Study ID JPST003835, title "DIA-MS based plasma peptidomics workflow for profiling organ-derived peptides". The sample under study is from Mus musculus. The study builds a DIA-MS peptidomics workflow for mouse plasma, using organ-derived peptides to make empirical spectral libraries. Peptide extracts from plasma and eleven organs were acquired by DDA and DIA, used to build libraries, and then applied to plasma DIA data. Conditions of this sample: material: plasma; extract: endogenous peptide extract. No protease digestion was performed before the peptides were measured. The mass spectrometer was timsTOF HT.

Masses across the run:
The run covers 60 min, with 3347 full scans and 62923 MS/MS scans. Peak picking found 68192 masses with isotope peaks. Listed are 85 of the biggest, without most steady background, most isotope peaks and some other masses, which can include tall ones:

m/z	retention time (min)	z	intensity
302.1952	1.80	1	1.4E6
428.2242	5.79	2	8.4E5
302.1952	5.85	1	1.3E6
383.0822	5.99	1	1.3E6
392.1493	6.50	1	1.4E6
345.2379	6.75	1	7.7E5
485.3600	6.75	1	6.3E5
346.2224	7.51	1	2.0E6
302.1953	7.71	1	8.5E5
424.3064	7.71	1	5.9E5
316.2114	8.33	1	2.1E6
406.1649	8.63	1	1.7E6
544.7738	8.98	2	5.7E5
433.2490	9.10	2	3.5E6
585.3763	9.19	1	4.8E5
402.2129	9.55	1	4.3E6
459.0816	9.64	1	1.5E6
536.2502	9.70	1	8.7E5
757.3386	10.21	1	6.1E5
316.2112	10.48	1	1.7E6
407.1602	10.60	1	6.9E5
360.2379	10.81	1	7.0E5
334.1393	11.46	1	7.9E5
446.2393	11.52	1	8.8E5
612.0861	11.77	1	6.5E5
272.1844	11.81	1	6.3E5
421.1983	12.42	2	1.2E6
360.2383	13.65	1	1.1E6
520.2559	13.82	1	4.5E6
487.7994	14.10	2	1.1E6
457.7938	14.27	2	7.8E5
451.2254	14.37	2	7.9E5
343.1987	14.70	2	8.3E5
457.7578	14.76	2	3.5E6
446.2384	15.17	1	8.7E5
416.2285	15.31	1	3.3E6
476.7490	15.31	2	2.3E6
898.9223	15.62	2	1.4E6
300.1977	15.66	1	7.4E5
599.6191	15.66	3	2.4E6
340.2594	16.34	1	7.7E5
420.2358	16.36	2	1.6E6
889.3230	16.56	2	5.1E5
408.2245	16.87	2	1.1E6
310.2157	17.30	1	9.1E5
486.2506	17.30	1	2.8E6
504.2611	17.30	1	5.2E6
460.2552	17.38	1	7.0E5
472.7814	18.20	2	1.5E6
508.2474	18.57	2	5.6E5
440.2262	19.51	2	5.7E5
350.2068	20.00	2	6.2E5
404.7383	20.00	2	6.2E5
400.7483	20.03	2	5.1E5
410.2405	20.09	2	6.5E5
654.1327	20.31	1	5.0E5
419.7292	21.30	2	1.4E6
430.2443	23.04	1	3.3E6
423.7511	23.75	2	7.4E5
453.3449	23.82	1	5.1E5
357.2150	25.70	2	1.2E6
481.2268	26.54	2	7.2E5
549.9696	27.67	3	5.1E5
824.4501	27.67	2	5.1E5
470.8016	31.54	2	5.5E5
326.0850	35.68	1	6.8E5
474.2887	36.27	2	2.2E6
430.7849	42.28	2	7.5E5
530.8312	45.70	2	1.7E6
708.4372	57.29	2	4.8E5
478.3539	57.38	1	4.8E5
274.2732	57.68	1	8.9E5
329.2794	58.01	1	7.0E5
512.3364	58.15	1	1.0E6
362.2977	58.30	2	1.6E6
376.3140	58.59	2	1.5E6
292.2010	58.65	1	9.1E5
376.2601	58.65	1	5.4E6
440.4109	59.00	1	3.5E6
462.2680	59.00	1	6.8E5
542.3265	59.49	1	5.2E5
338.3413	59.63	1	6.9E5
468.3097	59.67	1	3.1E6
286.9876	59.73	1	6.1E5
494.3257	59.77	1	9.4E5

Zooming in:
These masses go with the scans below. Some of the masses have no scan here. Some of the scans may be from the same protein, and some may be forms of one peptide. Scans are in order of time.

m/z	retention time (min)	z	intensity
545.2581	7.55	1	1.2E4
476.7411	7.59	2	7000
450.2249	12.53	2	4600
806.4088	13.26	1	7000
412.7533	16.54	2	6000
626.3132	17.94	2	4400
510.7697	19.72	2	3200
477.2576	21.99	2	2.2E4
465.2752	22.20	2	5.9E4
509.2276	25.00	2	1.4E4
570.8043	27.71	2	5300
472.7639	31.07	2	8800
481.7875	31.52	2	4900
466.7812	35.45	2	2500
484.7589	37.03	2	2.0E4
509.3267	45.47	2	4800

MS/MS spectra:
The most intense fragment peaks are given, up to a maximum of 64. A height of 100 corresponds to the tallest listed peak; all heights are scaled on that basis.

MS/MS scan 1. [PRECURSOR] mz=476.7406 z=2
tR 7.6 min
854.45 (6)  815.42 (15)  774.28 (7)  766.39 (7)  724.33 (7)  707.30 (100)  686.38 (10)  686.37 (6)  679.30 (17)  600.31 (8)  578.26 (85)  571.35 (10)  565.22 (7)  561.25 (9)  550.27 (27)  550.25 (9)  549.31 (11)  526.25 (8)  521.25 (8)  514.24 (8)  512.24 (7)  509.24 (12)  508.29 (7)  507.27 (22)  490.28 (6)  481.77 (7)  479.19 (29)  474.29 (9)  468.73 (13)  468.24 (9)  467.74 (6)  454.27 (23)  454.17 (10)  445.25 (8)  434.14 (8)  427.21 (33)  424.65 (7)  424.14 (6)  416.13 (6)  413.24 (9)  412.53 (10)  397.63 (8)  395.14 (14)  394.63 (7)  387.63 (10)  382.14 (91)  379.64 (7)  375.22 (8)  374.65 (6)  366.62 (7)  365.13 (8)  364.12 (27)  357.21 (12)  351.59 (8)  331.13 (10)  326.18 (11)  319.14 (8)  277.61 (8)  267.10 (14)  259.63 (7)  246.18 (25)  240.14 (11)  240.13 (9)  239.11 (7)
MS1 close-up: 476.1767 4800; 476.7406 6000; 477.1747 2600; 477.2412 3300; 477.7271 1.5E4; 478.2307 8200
Fragment matches: 246.18: y2 +KV; 375.22: y3 +E; 474.29: y4 +V; 571.35: y5 +P; 686.37: y6 +D; 815.42: y7 +E; 267.10: b2 +HE; 382.14: b3 +D; 479.19: b4 +P; 578.26: b5 +V; 707.30: b6 +E; 357.21: y3-H2O; 364.12: b3-H2O; 239.11: a2; 679.30: a6; 467.74: parent-H2O^2; 454.27: int PVEK
Possible peptides:
1. HEDPVEKV 99%
Protein: Suprabasin (Sbsn, Q8CIT9)

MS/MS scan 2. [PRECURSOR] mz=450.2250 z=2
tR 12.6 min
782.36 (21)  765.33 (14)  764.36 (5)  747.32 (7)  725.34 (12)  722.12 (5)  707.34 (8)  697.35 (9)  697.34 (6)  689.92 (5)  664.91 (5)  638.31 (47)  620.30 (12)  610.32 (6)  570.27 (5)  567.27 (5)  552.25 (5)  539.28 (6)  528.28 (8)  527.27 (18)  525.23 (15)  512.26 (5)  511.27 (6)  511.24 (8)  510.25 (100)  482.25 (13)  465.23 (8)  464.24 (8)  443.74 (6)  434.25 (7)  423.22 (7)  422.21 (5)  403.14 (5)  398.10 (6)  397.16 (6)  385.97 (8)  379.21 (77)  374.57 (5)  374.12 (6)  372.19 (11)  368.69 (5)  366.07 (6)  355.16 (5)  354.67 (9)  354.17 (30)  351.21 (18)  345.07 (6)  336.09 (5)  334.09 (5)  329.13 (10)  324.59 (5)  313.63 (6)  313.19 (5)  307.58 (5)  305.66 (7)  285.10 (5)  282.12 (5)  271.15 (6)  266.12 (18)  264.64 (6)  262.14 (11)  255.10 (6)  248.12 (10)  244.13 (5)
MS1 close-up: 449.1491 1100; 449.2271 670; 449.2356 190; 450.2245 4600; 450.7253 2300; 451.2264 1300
Fragment matches: 262.14: y3 +SGV; 266.12: b3 +HGA; 379.21: b4 +I; 510.25: b5 +M; 638.31: b6 +Q; 725.34: b7 +S; 782.36: b8 +G; 244.13: y3-H2O; 372.19: y4-H2O; 248.12: b3-H2O; 620.30: b6-H2O; 707.34: b7-H2O; 354.17: b7-H2O^2; 764.36: b8-H2O; 765.33: b8-NH3; 351.21: a4; 482.25: a5; 610.32: a6
Possible peptides:
1. HGAIMQSGV 99%
Protein: Pyrethroid hydrolase Ces2a (Ces2a, Q8QZR3)

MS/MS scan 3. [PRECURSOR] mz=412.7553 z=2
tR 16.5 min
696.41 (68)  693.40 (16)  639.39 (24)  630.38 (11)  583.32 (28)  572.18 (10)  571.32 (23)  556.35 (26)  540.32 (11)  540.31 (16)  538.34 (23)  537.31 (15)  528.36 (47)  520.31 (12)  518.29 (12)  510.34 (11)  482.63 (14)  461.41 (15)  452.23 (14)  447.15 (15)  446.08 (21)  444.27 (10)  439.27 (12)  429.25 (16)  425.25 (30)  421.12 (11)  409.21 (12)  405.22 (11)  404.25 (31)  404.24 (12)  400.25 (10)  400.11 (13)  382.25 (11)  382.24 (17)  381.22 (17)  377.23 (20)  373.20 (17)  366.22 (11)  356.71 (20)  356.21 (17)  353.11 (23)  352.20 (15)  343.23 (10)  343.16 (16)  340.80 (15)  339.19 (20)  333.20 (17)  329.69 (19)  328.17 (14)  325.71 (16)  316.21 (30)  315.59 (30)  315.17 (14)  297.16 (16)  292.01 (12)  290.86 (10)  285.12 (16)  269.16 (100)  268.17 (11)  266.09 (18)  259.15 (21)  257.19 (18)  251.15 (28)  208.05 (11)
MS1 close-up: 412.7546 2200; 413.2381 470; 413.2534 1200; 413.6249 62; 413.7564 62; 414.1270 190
Fragment matches: 269.16: y2 +HL; 382.25: y3 +L; 540.32: y5 +GT; 639.39: y6 +V; 696.41: y7 +G; 556.35: b6; 693.40: b7 +H; 268.17: b3-NH3; 425.25: b5-H2O; 538.34: b6-H2O; 404.24: parent-NH3^2; 315.17: int GVGT
Possible peptides:
1. KGVGTLHL 99%
Protein: Nuclear pore complex protein Nup50 (Nup50, Q9JIH2)

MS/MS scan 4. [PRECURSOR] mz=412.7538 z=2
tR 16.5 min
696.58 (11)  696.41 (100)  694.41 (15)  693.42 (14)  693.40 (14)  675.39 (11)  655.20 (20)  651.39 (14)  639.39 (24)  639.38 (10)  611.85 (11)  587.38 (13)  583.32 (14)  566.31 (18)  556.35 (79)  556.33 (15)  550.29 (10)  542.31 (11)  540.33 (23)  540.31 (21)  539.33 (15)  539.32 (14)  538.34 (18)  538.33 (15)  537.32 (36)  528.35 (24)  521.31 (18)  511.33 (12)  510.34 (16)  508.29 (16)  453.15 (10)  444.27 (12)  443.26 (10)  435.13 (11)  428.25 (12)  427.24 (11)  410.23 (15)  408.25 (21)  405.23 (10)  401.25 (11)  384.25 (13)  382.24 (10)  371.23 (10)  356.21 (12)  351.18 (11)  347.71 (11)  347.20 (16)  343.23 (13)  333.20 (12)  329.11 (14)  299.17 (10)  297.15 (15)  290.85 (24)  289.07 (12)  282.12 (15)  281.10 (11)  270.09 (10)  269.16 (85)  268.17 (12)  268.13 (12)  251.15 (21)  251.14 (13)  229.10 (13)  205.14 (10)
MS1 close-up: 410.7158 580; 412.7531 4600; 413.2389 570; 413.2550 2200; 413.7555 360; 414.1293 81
The same precursor as scan 3 and at about the same time. Recurring here: scan 3's b6, b7, y2, y3, y5, y6 and y7.
Fragment matches: 269.16: y2 +HL; 382.24: y3 +L; 540.31: y5 +GT; 639.38: y6 +V; 696.41: y7 +G; 443.26: b5; 556.35: b6 +L; 693.40: b7 +H; 347.20: b7^2; 251.15: y2-H2O; 268.17: b3-NH3; 538.33: b6-H2O; 539.32: b6-NH3; 675.39: b7-H2O; 528.35: a6; 371.23: int VGTL
Possible peptides:
1. KGVGTLHL 98%
Protein: Nuclear pore complex protein Nup50 (Nup50, Q9JIH2)

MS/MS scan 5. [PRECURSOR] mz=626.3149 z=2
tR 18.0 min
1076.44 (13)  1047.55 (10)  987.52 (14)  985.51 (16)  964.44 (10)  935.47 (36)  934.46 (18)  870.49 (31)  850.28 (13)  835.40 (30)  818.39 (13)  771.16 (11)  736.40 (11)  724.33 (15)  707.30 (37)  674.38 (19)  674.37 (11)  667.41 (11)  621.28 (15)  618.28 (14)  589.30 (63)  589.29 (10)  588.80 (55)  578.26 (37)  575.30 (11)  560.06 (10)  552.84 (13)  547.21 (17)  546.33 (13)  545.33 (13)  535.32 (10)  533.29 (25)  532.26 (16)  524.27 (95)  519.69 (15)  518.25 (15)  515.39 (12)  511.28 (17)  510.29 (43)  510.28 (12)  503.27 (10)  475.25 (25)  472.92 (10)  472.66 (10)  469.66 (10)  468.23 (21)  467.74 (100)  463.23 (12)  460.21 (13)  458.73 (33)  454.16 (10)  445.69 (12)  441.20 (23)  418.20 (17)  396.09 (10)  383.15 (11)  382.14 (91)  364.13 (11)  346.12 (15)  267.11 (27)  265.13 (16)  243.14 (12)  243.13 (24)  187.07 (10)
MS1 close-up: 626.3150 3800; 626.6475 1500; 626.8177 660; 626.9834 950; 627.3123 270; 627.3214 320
Relative to scan 1, this peptide measures about 299.15 Da heavier. The peaks in common include that scan's b2, b3, b5 and b6. Moved by the same mass: scan 1's y2 to 545.33 (y5 here), y3 to 674.37 (y6 here), y5 to 870.49 (y8 here), y6 to 985.51 (y9 here).
Fragment matches: 545.33: y5; 674.37: y6 +E; 870.49: y8 +PV; 985.51: y9 +D; 267.11: b2 +HE; 382.14: b3 +D; 578.26: b5 +PV; 707.30: b6 +E; 835.40: b7 +K; 418.20: b7^2; 934.46: b8 +V; 467.74: b8^2; 1047.55: b9 +I; 524.27: b9^2; 588.80: b10^2 +E; 187.07: y2-H2O; 364.13: b3-H2O; 458.73: b8-H2O^2; 243.13: int IE; 441.20: int EDPV; 589.30: b10^2 M+1
Possible peptides:
1. HEDPVEKVIEG 99%
Protein: Suprabasin (Sbsn, Q8CIT9)

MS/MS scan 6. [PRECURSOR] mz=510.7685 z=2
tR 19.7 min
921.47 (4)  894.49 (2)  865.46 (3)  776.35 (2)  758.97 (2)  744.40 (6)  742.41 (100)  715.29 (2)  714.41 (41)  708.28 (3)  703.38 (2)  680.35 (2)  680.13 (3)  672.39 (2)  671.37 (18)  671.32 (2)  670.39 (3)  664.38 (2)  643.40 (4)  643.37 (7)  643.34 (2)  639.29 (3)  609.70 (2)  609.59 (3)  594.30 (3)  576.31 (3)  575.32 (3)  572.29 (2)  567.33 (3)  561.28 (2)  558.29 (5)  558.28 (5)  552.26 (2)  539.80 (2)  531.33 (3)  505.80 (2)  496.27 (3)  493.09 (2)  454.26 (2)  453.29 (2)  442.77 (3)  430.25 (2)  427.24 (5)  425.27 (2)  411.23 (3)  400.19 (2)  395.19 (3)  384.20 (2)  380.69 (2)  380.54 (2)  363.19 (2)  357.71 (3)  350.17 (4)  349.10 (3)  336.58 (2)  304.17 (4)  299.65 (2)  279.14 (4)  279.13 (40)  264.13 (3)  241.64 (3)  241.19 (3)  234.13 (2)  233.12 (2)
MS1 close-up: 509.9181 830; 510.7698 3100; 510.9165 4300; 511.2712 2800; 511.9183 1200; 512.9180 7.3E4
Fragment matches: 279.13: y2 +PY; 350.17: y3 +A; 594.30: y5 +ML; 921.47: y8 +GNR; 427.24: b4; 558.28: b5 +M; 671.37: b6 +L; 742.41: b7 +A; 363.19: b7-NH3^2; 411.23: b8-H2O^2; 643.37: a6; 714.41: a7
Possible peptides:
1. VGNRMLAPY 98%
Protein: Peroxisomal bifunctional enzyme (Ehhadh, Q9DBM2)

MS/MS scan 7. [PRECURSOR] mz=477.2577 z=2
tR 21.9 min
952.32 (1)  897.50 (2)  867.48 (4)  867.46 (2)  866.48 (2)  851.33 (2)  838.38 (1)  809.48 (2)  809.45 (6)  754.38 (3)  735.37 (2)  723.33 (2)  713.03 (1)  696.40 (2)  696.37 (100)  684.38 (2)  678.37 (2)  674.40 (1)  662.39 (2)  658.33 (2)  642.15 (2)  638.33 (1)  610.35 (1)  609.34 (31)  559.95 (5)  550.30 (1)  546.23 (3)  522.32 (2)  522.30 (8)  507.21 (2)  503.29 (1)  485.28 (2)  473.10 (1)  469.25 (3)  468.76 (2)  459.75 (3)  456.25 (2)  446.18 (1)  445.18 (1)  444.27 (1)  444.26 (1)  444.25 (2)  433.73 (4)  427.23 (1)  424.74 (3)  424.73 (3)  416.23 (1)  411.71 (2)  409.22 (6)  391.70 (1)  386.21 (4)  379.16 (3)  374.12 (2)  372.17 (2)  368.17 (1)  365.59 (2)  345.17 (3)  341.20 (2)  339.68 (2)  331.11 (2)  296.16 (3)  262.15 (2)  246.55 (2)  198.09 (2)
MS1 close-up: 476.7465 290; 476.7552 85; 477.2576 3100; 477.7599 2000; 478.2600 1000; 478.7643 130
Fragment matches: 409.22: y3 +RSF; 522.30: y4 +I; 609.34: y5 +S; 696.37: y6 +S; 809.45: y7 +I; 866.48: y8 +G; 433.73: y8^2; 345.17: b4; 678.37: y6-H2O; 339.68: y6-H2O^2; 424.74: y8-H2O^2; 444.26: int SSIR
Possible peptides:
1. SGISSIRSF 99%
Protein: Dolichyl-diphosphooligosaccharide--protein glycosyltransferase subunit 1 (Rpn1, Q91YQ5)

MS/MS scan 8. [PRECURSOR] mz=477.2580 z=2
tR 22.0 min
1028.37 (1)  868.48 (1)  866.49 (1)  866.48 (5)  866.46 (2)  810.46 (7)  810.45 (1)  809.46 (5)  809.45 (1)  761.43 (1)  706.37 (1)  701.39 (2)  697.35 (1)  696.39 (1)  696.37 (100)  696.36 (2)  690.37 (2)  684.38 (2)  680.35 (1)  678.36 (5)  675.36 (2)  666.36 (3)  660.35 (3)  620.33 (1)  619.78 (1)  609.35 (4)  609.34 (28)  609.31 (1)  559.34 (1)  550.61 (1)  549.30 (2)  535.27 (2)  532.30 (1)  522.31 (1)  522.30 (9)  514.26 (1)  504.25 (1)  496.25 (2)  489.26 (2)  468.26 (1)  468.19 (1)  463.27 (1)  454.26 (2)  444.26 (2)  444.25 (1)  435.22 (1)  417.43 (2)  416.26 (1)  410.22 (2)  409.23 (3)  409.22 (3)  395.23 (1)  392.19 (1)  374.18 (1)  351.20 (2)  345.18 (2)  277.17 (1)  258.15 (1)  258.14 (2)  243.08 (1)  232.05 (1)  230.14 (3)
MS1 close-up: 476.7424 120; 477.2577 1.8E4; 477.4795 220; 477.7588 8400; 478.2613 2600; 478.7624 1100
Same precursor as scan 7 and at about the same time. Recurring here: that scan's b4, y3, y4, y5, y6, y7 and y8.
Fragment matches: 409.22: y3 +RSF; 522.30: y4 +I; 609.34: y5 +S; 696.37: y6 +S; 809.45: y7 +I; 866.48: y8 +G; 258.14: b3 +SGI; 345.18: b4 +S; 701.39: b7 +SIR; 351.20: b7^2; 392.19: y3-NH3; 678.36: y6-H2O
Possible peptides:
1. SGISSIRSF 99%
Protein: Dolichyl-diphosphooligosaccharide--protein glycosyltransferase subunit 1 (Rpn1, Q91YQ5)

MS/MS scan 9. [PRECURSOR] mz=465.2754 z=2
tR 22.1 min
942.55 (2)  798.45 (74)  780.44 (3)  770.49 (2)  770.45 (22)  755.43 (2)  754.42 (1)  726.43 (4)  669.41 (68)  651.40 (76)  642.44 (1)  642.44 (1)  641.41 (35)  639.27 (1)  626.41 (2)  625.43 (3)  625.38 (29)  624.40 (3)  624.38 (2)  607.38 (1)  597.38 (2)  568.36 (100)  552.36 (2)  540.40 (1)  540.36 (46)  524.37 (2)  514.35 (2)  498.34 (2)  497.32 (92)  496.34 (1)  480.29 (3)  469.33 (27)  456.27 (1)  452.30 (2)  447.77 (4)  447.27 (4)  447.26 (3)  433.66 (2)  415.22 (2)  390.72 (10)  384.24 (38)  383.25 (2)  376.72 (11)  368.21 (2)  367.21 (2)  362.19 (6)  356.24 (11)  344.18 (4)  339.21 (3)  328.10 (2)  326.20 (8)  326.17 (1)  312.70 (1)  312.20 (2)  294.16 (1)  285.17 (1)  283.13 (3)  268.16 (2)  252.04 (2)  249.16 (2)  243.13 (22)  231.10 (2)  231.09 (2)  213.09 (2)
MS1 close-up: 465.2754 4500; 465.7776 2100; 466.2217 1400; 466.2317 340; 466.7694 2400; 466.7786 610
Fragment matches: 362.19: y3 +TEL; 285.17: b3 +RGA; 384.24: b4 +V; 497.32: b5 +I; 249.16: b5^2; 568.36: b6 +A; 669.41: b7 +T; 798.45: b8 +E; 243.13: y2-H2O; 344.18: y3-H2O; 415.22: y4-H2O; 755.43: y8-H2O; 367.21: b4-NH3; 480.29: b5-NH3; 651.40: b7-H2O; 326.20: b7-H2O^2; 780.44: b8-H2O; 390.72: b8-H2O^2; 356.24: a4; 469.33: a5; 540.36: a6; 641.41: a7; 770.45: a8; 456.27: parent-H2O^2; 213.09: int TE-H2O; 231.10: int TE
Possible peptides:
1. RGAVIATEL 99%
Protein: Eukaryotic translation initiation factor 3 subunit D (Eif3d, O70194)

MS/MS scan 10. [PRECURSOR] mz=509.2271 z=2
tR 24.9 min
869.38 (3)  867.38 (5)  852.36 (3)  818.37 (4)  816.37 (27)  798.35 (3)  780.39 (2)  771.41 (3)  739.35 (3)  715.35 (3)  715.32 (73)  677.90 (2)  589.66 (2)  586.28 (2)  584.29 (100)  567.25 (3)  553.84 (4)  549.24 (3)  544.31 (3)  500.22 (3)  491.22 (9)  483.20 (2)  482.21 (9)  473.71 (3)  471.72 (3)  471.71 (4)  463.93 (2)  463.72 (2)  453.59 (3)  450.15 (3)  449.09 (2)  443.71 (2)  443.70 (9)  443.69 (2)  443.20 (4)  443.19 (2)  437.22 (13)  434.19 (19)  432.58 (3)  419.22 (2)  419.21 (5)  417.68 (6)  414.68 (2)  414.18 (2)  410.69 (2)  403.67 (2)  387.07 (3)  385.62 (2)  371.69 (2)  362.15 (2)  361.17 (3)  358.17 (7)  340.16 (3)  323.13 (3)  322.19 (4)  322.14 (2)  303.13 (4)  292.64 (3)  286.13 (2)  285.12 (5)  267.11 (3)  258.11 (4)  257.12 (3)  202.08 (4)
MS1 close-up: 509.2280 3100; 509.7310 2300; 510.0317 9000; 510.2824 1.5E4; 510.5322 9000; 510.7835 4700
Fragment matches: 437.22: y3 +RDF; 584.29: y4 +F; 292.64: y4^2; 715.32: y5 +M; 816.37: y6 +T; 202.08: b3 +GGS; 303.13: b4 +T; 852.36: b8; 419.21: y3-H2O; 567.25: y4-NH3; 798.35: y6-H2O; 443.20: y7-H2O^2; 443.69: y7-NH3^2; 471.71: y8-H2O^2; 285.12: b4-H2O; 417.68: b8-H2O^2; 500.22: parent-H2O^2
Possible peptides:
1. GGSTMFRDF 99%
Protein: Actin-related protein 3 (Actr3, Q99JY9) (or a close relative)

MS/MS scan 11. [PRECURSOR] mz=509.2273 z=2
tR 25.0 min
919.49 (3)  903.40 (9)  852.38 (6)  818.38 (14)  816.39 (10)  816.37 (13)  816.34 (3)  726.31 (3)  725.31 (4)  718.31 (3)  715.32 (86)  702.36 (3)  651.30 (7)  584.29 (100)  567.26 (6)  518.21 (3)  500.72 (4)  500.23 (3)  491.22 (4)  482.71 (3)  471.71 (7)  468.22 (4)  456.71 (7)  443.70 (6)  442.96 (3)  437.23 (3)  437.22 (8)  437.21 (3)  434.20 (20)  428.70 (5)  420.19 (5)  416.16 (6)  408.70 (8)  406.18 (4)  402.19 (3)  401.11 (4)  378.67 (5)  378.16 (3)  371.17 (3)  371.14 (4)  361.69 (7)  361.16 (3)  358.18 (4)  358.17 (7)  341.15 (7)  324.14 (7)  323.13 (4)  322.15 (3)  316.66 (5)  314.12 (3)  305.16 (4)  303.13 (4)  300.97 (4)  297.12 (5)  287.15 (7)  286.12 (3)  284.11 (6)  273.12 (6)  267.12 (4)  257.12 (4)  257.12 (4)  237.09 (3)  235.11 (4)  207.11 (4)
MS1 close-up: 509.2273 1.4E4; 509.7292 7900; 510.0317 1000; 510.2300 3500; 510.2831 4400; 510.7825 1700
Same precursor as scan 10 and at about the same time. The peaks in common include scan 10's b4, y3, y4, y5 and y6.
Fragment matches: 437.22: y3 +RDF; 584.29: y4 +F; 715.32: y5 +M; 358.17: y5^2; 816.37: y6 +T; 903.40: y7 +S; 303.13: b4; 852.38: b8; 420.19: y3-NH3; 567.26: y4-NH3; 471.71: y8-H2O^2; 416.16: b5-H2O; 500.23: parent-H2O^2; 500.72: parent-NH3^2
Possible peptides:
1. GGSTMFRDF 99%
Protein: Actin-related protein 3 (Actr3, Q99JY9) (or a close relative)

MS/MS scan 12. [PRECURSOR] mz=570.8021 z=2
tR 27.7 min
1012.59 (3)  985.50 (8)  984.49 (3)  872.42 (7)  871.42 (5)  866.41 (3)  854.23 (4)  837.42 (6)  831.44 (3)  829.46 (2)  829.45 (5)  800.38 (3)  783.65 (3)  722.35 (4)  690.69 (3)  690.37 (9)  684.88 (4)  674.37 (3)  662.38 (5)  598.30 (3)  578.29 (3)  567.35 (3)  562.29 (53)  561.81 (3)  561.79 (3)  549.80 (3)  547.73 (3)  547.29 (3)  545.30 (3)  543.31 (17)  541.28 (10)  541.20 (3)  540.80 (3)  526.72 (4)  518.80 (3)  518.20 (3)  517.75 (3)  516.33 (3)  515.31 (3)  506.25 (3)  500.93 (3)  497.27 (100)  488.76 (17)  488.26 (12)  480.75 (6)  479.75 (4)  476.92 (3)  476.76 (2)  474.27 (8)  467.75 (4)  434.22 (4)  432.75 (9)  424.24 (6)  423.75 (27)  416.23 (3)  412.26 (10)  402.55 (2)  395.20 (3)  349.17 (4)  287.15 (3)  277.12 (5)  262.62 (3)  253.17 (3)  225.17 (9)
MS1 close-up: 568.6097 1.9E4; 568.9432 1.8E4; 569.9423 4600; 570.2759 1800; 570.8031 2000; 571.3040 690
Fragment matches: 598.30: y4; 800.38: y6 +AM; 871.42: y7 +A; 984.49: y8 +L; 412.26: b4; 543.31: b5 +M; 690.37: b6 +F; 423.75: b7^2 +R; 488.26: b8^2 +E; 277.12: y2-H2O; 829.45: b7-NH3; 479.75: b8-NH3^2; 515.31: a5; 662.38: a6; 561.79: parent-H2O^2; 562.29: parent-NH3^2
Possible peptides:
1. RLAAMFREF 99%
Protein: Acetyl-CoA carboxylase 1 (Acaca, Q5SWU9)

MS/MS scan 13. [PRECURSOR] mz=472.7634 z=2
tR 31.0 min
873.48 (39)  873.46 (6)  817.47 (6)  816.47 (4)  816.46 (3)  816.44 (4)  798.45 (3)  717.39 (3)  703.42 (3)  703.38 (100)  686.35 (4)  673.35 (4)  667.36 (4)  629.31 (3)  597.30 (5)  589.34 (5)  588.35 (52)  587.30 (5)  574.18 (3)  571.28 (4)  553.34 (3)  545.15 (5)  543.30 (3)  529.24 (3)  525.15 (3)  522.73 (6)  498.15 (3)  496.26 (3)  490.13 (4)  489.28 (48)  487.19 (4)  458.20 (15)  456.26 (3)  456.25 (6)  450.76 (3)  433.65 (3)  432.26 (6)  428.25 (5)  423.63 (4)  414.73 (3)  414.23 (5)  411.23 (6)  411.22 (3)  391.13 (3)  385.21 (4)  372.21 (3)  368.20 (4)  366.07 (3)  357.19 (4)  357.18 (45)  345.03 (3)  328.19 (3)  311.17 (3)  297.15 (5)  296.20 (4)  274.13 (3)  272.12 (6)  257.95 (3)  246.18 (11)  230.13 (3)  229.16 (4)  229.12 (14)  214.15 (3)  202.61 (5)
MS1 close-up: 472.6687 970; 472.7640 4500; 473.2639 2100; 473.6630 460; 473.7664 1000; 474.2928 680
Fragment matches: 246.18: y2 +KV; 432.26: y3 +W; 489.28: y4 +G; 588.35: y5 +V; 703.38: y6 +D; 816.46: y7 +L; 873.48: y8 +G; 357.18: b4; 456.25: b5 +V; 414.23: b8^2 +GWK; 229.16: y2-NH3; 686.35: y6-NH3; 798.45: y7-H2O; 214.15: a3; 428.25: a5; 229.12: int LD; 272.12: int DVG; 328.19: int LDV; 385.21: int GLDV; 458.20: int DVGW
Possible peptides:
1. AGLDVGWKV 99%
Protein: Peroxisomal bifunctional enzyme (Ehhadh, Q9DBM2)

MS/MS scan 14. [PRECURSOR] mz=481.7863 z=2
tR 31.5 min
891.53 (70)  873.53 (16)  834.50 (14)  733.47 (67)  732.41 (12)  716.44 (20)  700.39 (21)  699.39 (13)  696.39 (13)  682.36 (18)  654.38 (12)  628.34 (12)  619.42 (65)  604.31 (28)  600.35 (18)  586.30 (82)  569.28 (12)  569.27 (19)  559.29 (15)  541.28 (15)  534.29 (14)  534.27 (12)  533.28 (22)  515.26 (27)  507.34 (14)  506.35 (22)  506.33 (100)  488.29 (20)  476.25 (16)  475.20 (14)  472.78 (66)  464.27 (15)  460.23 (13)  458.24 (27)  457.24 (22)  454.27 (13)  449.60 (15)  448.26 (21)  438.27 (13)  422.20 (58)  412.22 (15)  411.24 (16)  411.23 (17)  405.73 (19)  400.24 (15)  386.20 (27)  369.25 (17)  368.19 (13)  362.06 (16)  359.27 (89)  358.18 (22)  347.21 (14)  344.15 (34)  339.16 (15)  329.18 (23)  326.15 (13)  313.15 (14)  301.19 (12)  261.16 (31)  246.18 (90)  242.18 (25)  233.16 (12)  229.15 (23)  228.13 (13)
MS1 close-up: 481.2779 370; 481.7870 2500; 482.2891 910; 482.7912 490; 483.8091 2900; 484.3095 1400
Fragment matches: 246.18: y2 +KV; 359.27: y3 +I; 506.33: y4 +F; 619.42: y5 +L; 733.47: y6 +N; 834.50: y7 +T; 891.53: y8 +G; 344.15: b4; 457.24: b5 +L; 604.31: b6 +F; 229.15: y2-NH3; 716.44: y6-NH3; 873.53: y8-H2O; 326.15: b4-H2O; 586.30: b6-H2O; 699.39: b7-H2O; 472.78: parent-H2O^2; 228.13: int NL; 233.16: int LF-CO; 242.18: int IK; 261.16: int LF; 329.18: int TNL; 386.20: int GTNL; 476.25: int TNLF; 488.29: int NLFI
Possible peptides:
1. AGTNLFIKV 99%
Protein: Cystatin-B (Cstb, Q62426)

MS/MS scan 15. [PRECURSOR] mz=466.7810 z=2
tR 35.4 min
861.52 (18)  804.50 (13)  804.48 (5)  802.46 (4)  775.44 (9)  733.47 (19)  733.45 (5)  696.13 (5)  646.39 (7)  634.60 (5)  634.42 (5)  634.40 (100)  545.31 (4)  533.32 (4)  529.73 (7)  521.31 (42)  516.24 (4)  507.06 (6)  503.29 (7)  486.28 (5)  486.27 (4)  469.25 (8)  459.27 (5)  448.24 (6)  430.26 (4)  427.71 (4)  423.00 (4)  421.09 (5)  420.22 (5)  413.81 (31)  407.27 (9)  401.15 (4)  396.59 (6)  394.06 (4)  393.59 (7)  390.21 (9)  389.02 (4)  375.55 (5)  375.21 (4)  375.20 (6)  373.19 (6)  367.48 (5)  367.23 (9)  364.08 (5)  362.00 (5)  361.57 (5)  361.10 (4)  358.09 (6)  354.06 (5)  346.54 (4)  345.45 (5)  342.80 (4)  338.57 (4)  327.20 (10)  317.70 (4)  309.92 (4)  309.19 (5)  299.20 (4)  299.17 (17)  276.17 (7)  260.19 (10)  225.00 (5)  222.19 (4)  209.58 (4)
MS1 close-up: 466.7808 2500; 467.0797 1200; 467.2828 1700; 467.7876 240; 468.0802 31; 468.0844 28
Fragment matches: 260.19: y2 +KL; 407.27: y3 +F; 521.31: y4 +N; 634.40: y5 +L; 317.70: y5^2; 733.45: y6 +V; 367.23: y6^2; 804.50: y7 +A; 861.52: y8 +G; 299.17: b4; 503.29: y4-H2O; 276.17: int FK; 375.20: int LNF; 390.21: int NFK
Possible peptides:
1. AGAVLNFKL 99%
Protein: Small integral membrane protein 7 (Smim7, Q5RKS2)

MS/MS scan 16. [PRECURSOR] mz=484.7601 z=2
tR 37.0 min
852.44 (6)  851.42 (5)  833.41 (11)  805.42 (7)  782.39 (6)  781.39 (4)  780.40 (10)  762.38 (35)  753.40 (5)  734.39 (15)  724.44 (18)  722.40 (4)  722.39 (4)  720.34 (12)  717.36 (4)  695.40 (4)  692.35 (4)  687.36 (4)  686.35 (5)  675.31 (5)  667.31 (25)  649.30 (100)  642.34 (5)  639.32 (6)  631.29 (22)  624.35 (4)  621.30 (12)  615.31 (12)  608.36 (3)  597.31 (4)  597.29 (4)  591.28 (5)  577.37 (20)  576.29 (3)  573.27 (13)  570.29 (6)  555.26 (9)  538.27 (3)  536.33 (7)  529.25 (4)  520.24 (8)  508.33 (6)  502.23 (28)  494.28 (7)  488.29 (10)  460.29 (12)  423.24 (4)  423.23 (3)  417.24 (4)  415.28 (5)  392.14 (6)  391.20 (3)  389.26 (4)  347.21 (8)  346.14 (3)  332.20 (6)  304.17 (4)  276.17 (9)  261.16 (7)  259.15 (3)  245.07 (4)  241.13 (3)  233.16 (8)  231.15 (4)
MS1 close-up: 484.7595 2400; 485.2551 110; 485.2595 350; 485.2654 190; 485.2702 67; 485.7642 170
Fragment matches: 577.37: y5; 724.44: y6 +F; 245.07: b2 +ED; 392.14: b3 +F; 520.24: b4 +K; 667.31: b5 +F; 780.40: b6 +L; 851.42: b7 +A; 502.23: b4-H2O; 649.30: b5-H2O; 762.38: b6-H2O; 833.41: b7-H2O; 639.32: a5; 233.16: int FL-CO; 261.16: int FL; 332.20: int FLA; 389.26: int KFL; 391.20: int DFK; 460.29: int KFLA; 536.33: int FKFL; 538.27: int DFKF
Possible peptides:
1. EDFKFLAV 99%
Protein: Serine/threonine-protein kinase N1 (Pkn1, P70268)

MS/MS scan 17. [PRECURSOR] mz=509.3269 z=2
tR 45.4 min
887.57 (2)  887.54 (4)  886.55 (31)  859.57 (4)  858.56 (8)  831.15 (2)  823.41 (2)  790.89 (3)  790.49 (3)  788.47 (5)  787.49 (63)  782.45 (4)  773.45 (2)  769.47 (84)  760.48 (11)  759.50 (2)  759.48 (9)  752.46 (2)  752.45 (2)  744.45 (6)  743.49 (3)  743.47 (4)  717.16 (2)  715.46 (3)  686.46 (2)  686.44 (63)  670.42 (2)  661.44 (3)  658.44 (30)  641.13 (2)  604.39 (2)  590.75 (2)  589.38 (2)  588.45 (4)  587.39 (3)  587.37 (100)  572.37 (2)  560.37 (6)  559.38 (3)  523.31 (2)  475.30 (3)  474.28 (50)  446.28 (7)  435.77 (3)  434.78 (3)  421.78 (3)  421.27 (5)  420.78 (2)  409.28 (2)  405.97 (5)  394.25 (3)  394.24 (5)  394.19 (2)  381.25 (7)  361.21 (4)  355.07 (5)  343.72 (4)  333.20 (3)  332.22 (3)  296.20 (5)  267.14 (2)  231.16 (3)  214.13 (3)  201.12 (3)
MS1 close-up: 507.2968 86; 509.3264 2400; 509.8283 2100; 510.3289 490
Fragment matches: 332.22: y3 +TVL; 214.13: b2 +RG; 474.28: b4 +FI; 587.37: b5 +L; 686.44: b6 +V; 343.72: b6^2; 787.49: b7 +T; 394.24: b7^2; 886.55: b8 +V; 769.47: b7-H2O; 434.78: b8-H2O^2; 333.20: a3; 658.44: a6; 858.56: a8; 201.12: int VT
Possible peptides:
1. RGFILVTVL 99%
Protein: Indoleamine 2,3-dioxygenase 2 (Ido2, Q8R0V5)

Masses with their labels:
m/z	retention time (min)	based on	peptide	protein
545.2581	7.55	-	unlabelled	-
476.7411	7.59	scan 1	HEDPVEKV	Sbsn
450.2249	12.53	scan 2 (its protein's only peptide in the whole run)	HGAIMQSGV	Ces2a (rests on one peptide)
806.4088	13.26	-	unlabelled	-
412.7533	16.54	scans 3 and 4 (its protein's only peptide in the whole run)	KGVGTLHL	Nup50 (rests on one peptide)
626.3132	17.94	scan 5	HEDPVEKVIEG	Sbsn
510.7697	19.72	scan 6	VGNRMLAPY	Ehhadh
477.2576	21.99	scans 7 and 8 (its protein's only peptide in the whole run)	SGISSIRSF	Rpn1 (rests on one peptide)
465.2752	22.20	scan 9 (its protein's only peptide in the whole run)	RGAVIATEL	Eif3d (rests on one peptide)
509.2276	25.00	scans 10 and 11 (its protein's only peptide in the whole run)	GGSTMFRDF	Actr3 (or a close relative) (rests on one peptide)
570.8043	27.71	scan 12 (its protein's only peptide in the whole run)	RLAAMFREF	Acaca (rests on one peptide)
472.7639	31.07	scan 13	AGLDVGWKV	Ehhadh
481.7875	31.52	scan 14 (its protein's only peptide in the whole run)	AGTNLFIKV	Cstb (rests on one peptide)
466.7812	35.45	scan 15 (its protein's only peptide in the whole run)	AGAVLNFKL	Smim7 (rests on one peptide)
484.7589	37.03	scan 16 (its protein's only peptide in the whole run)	EDFKFLAV	Pkn1 (rests on one peptide)
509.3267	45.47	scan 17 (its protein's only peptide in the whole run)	RGFILVTVL	Ido2 (rests on one peptide)

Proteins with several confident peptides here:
- Scans 1 and 5: 2 peptides of Suprabasin (Sbsn, Q8CIT9). These scans cover residues 25-35 of its 700 residues.
- Scans 6 and 13: 2 peptides of Peroxisomal bifunctional enzyme (Ehhadh, Q9DBM2). These scans cover residues 475-483 and 520-528 of its 718 residues.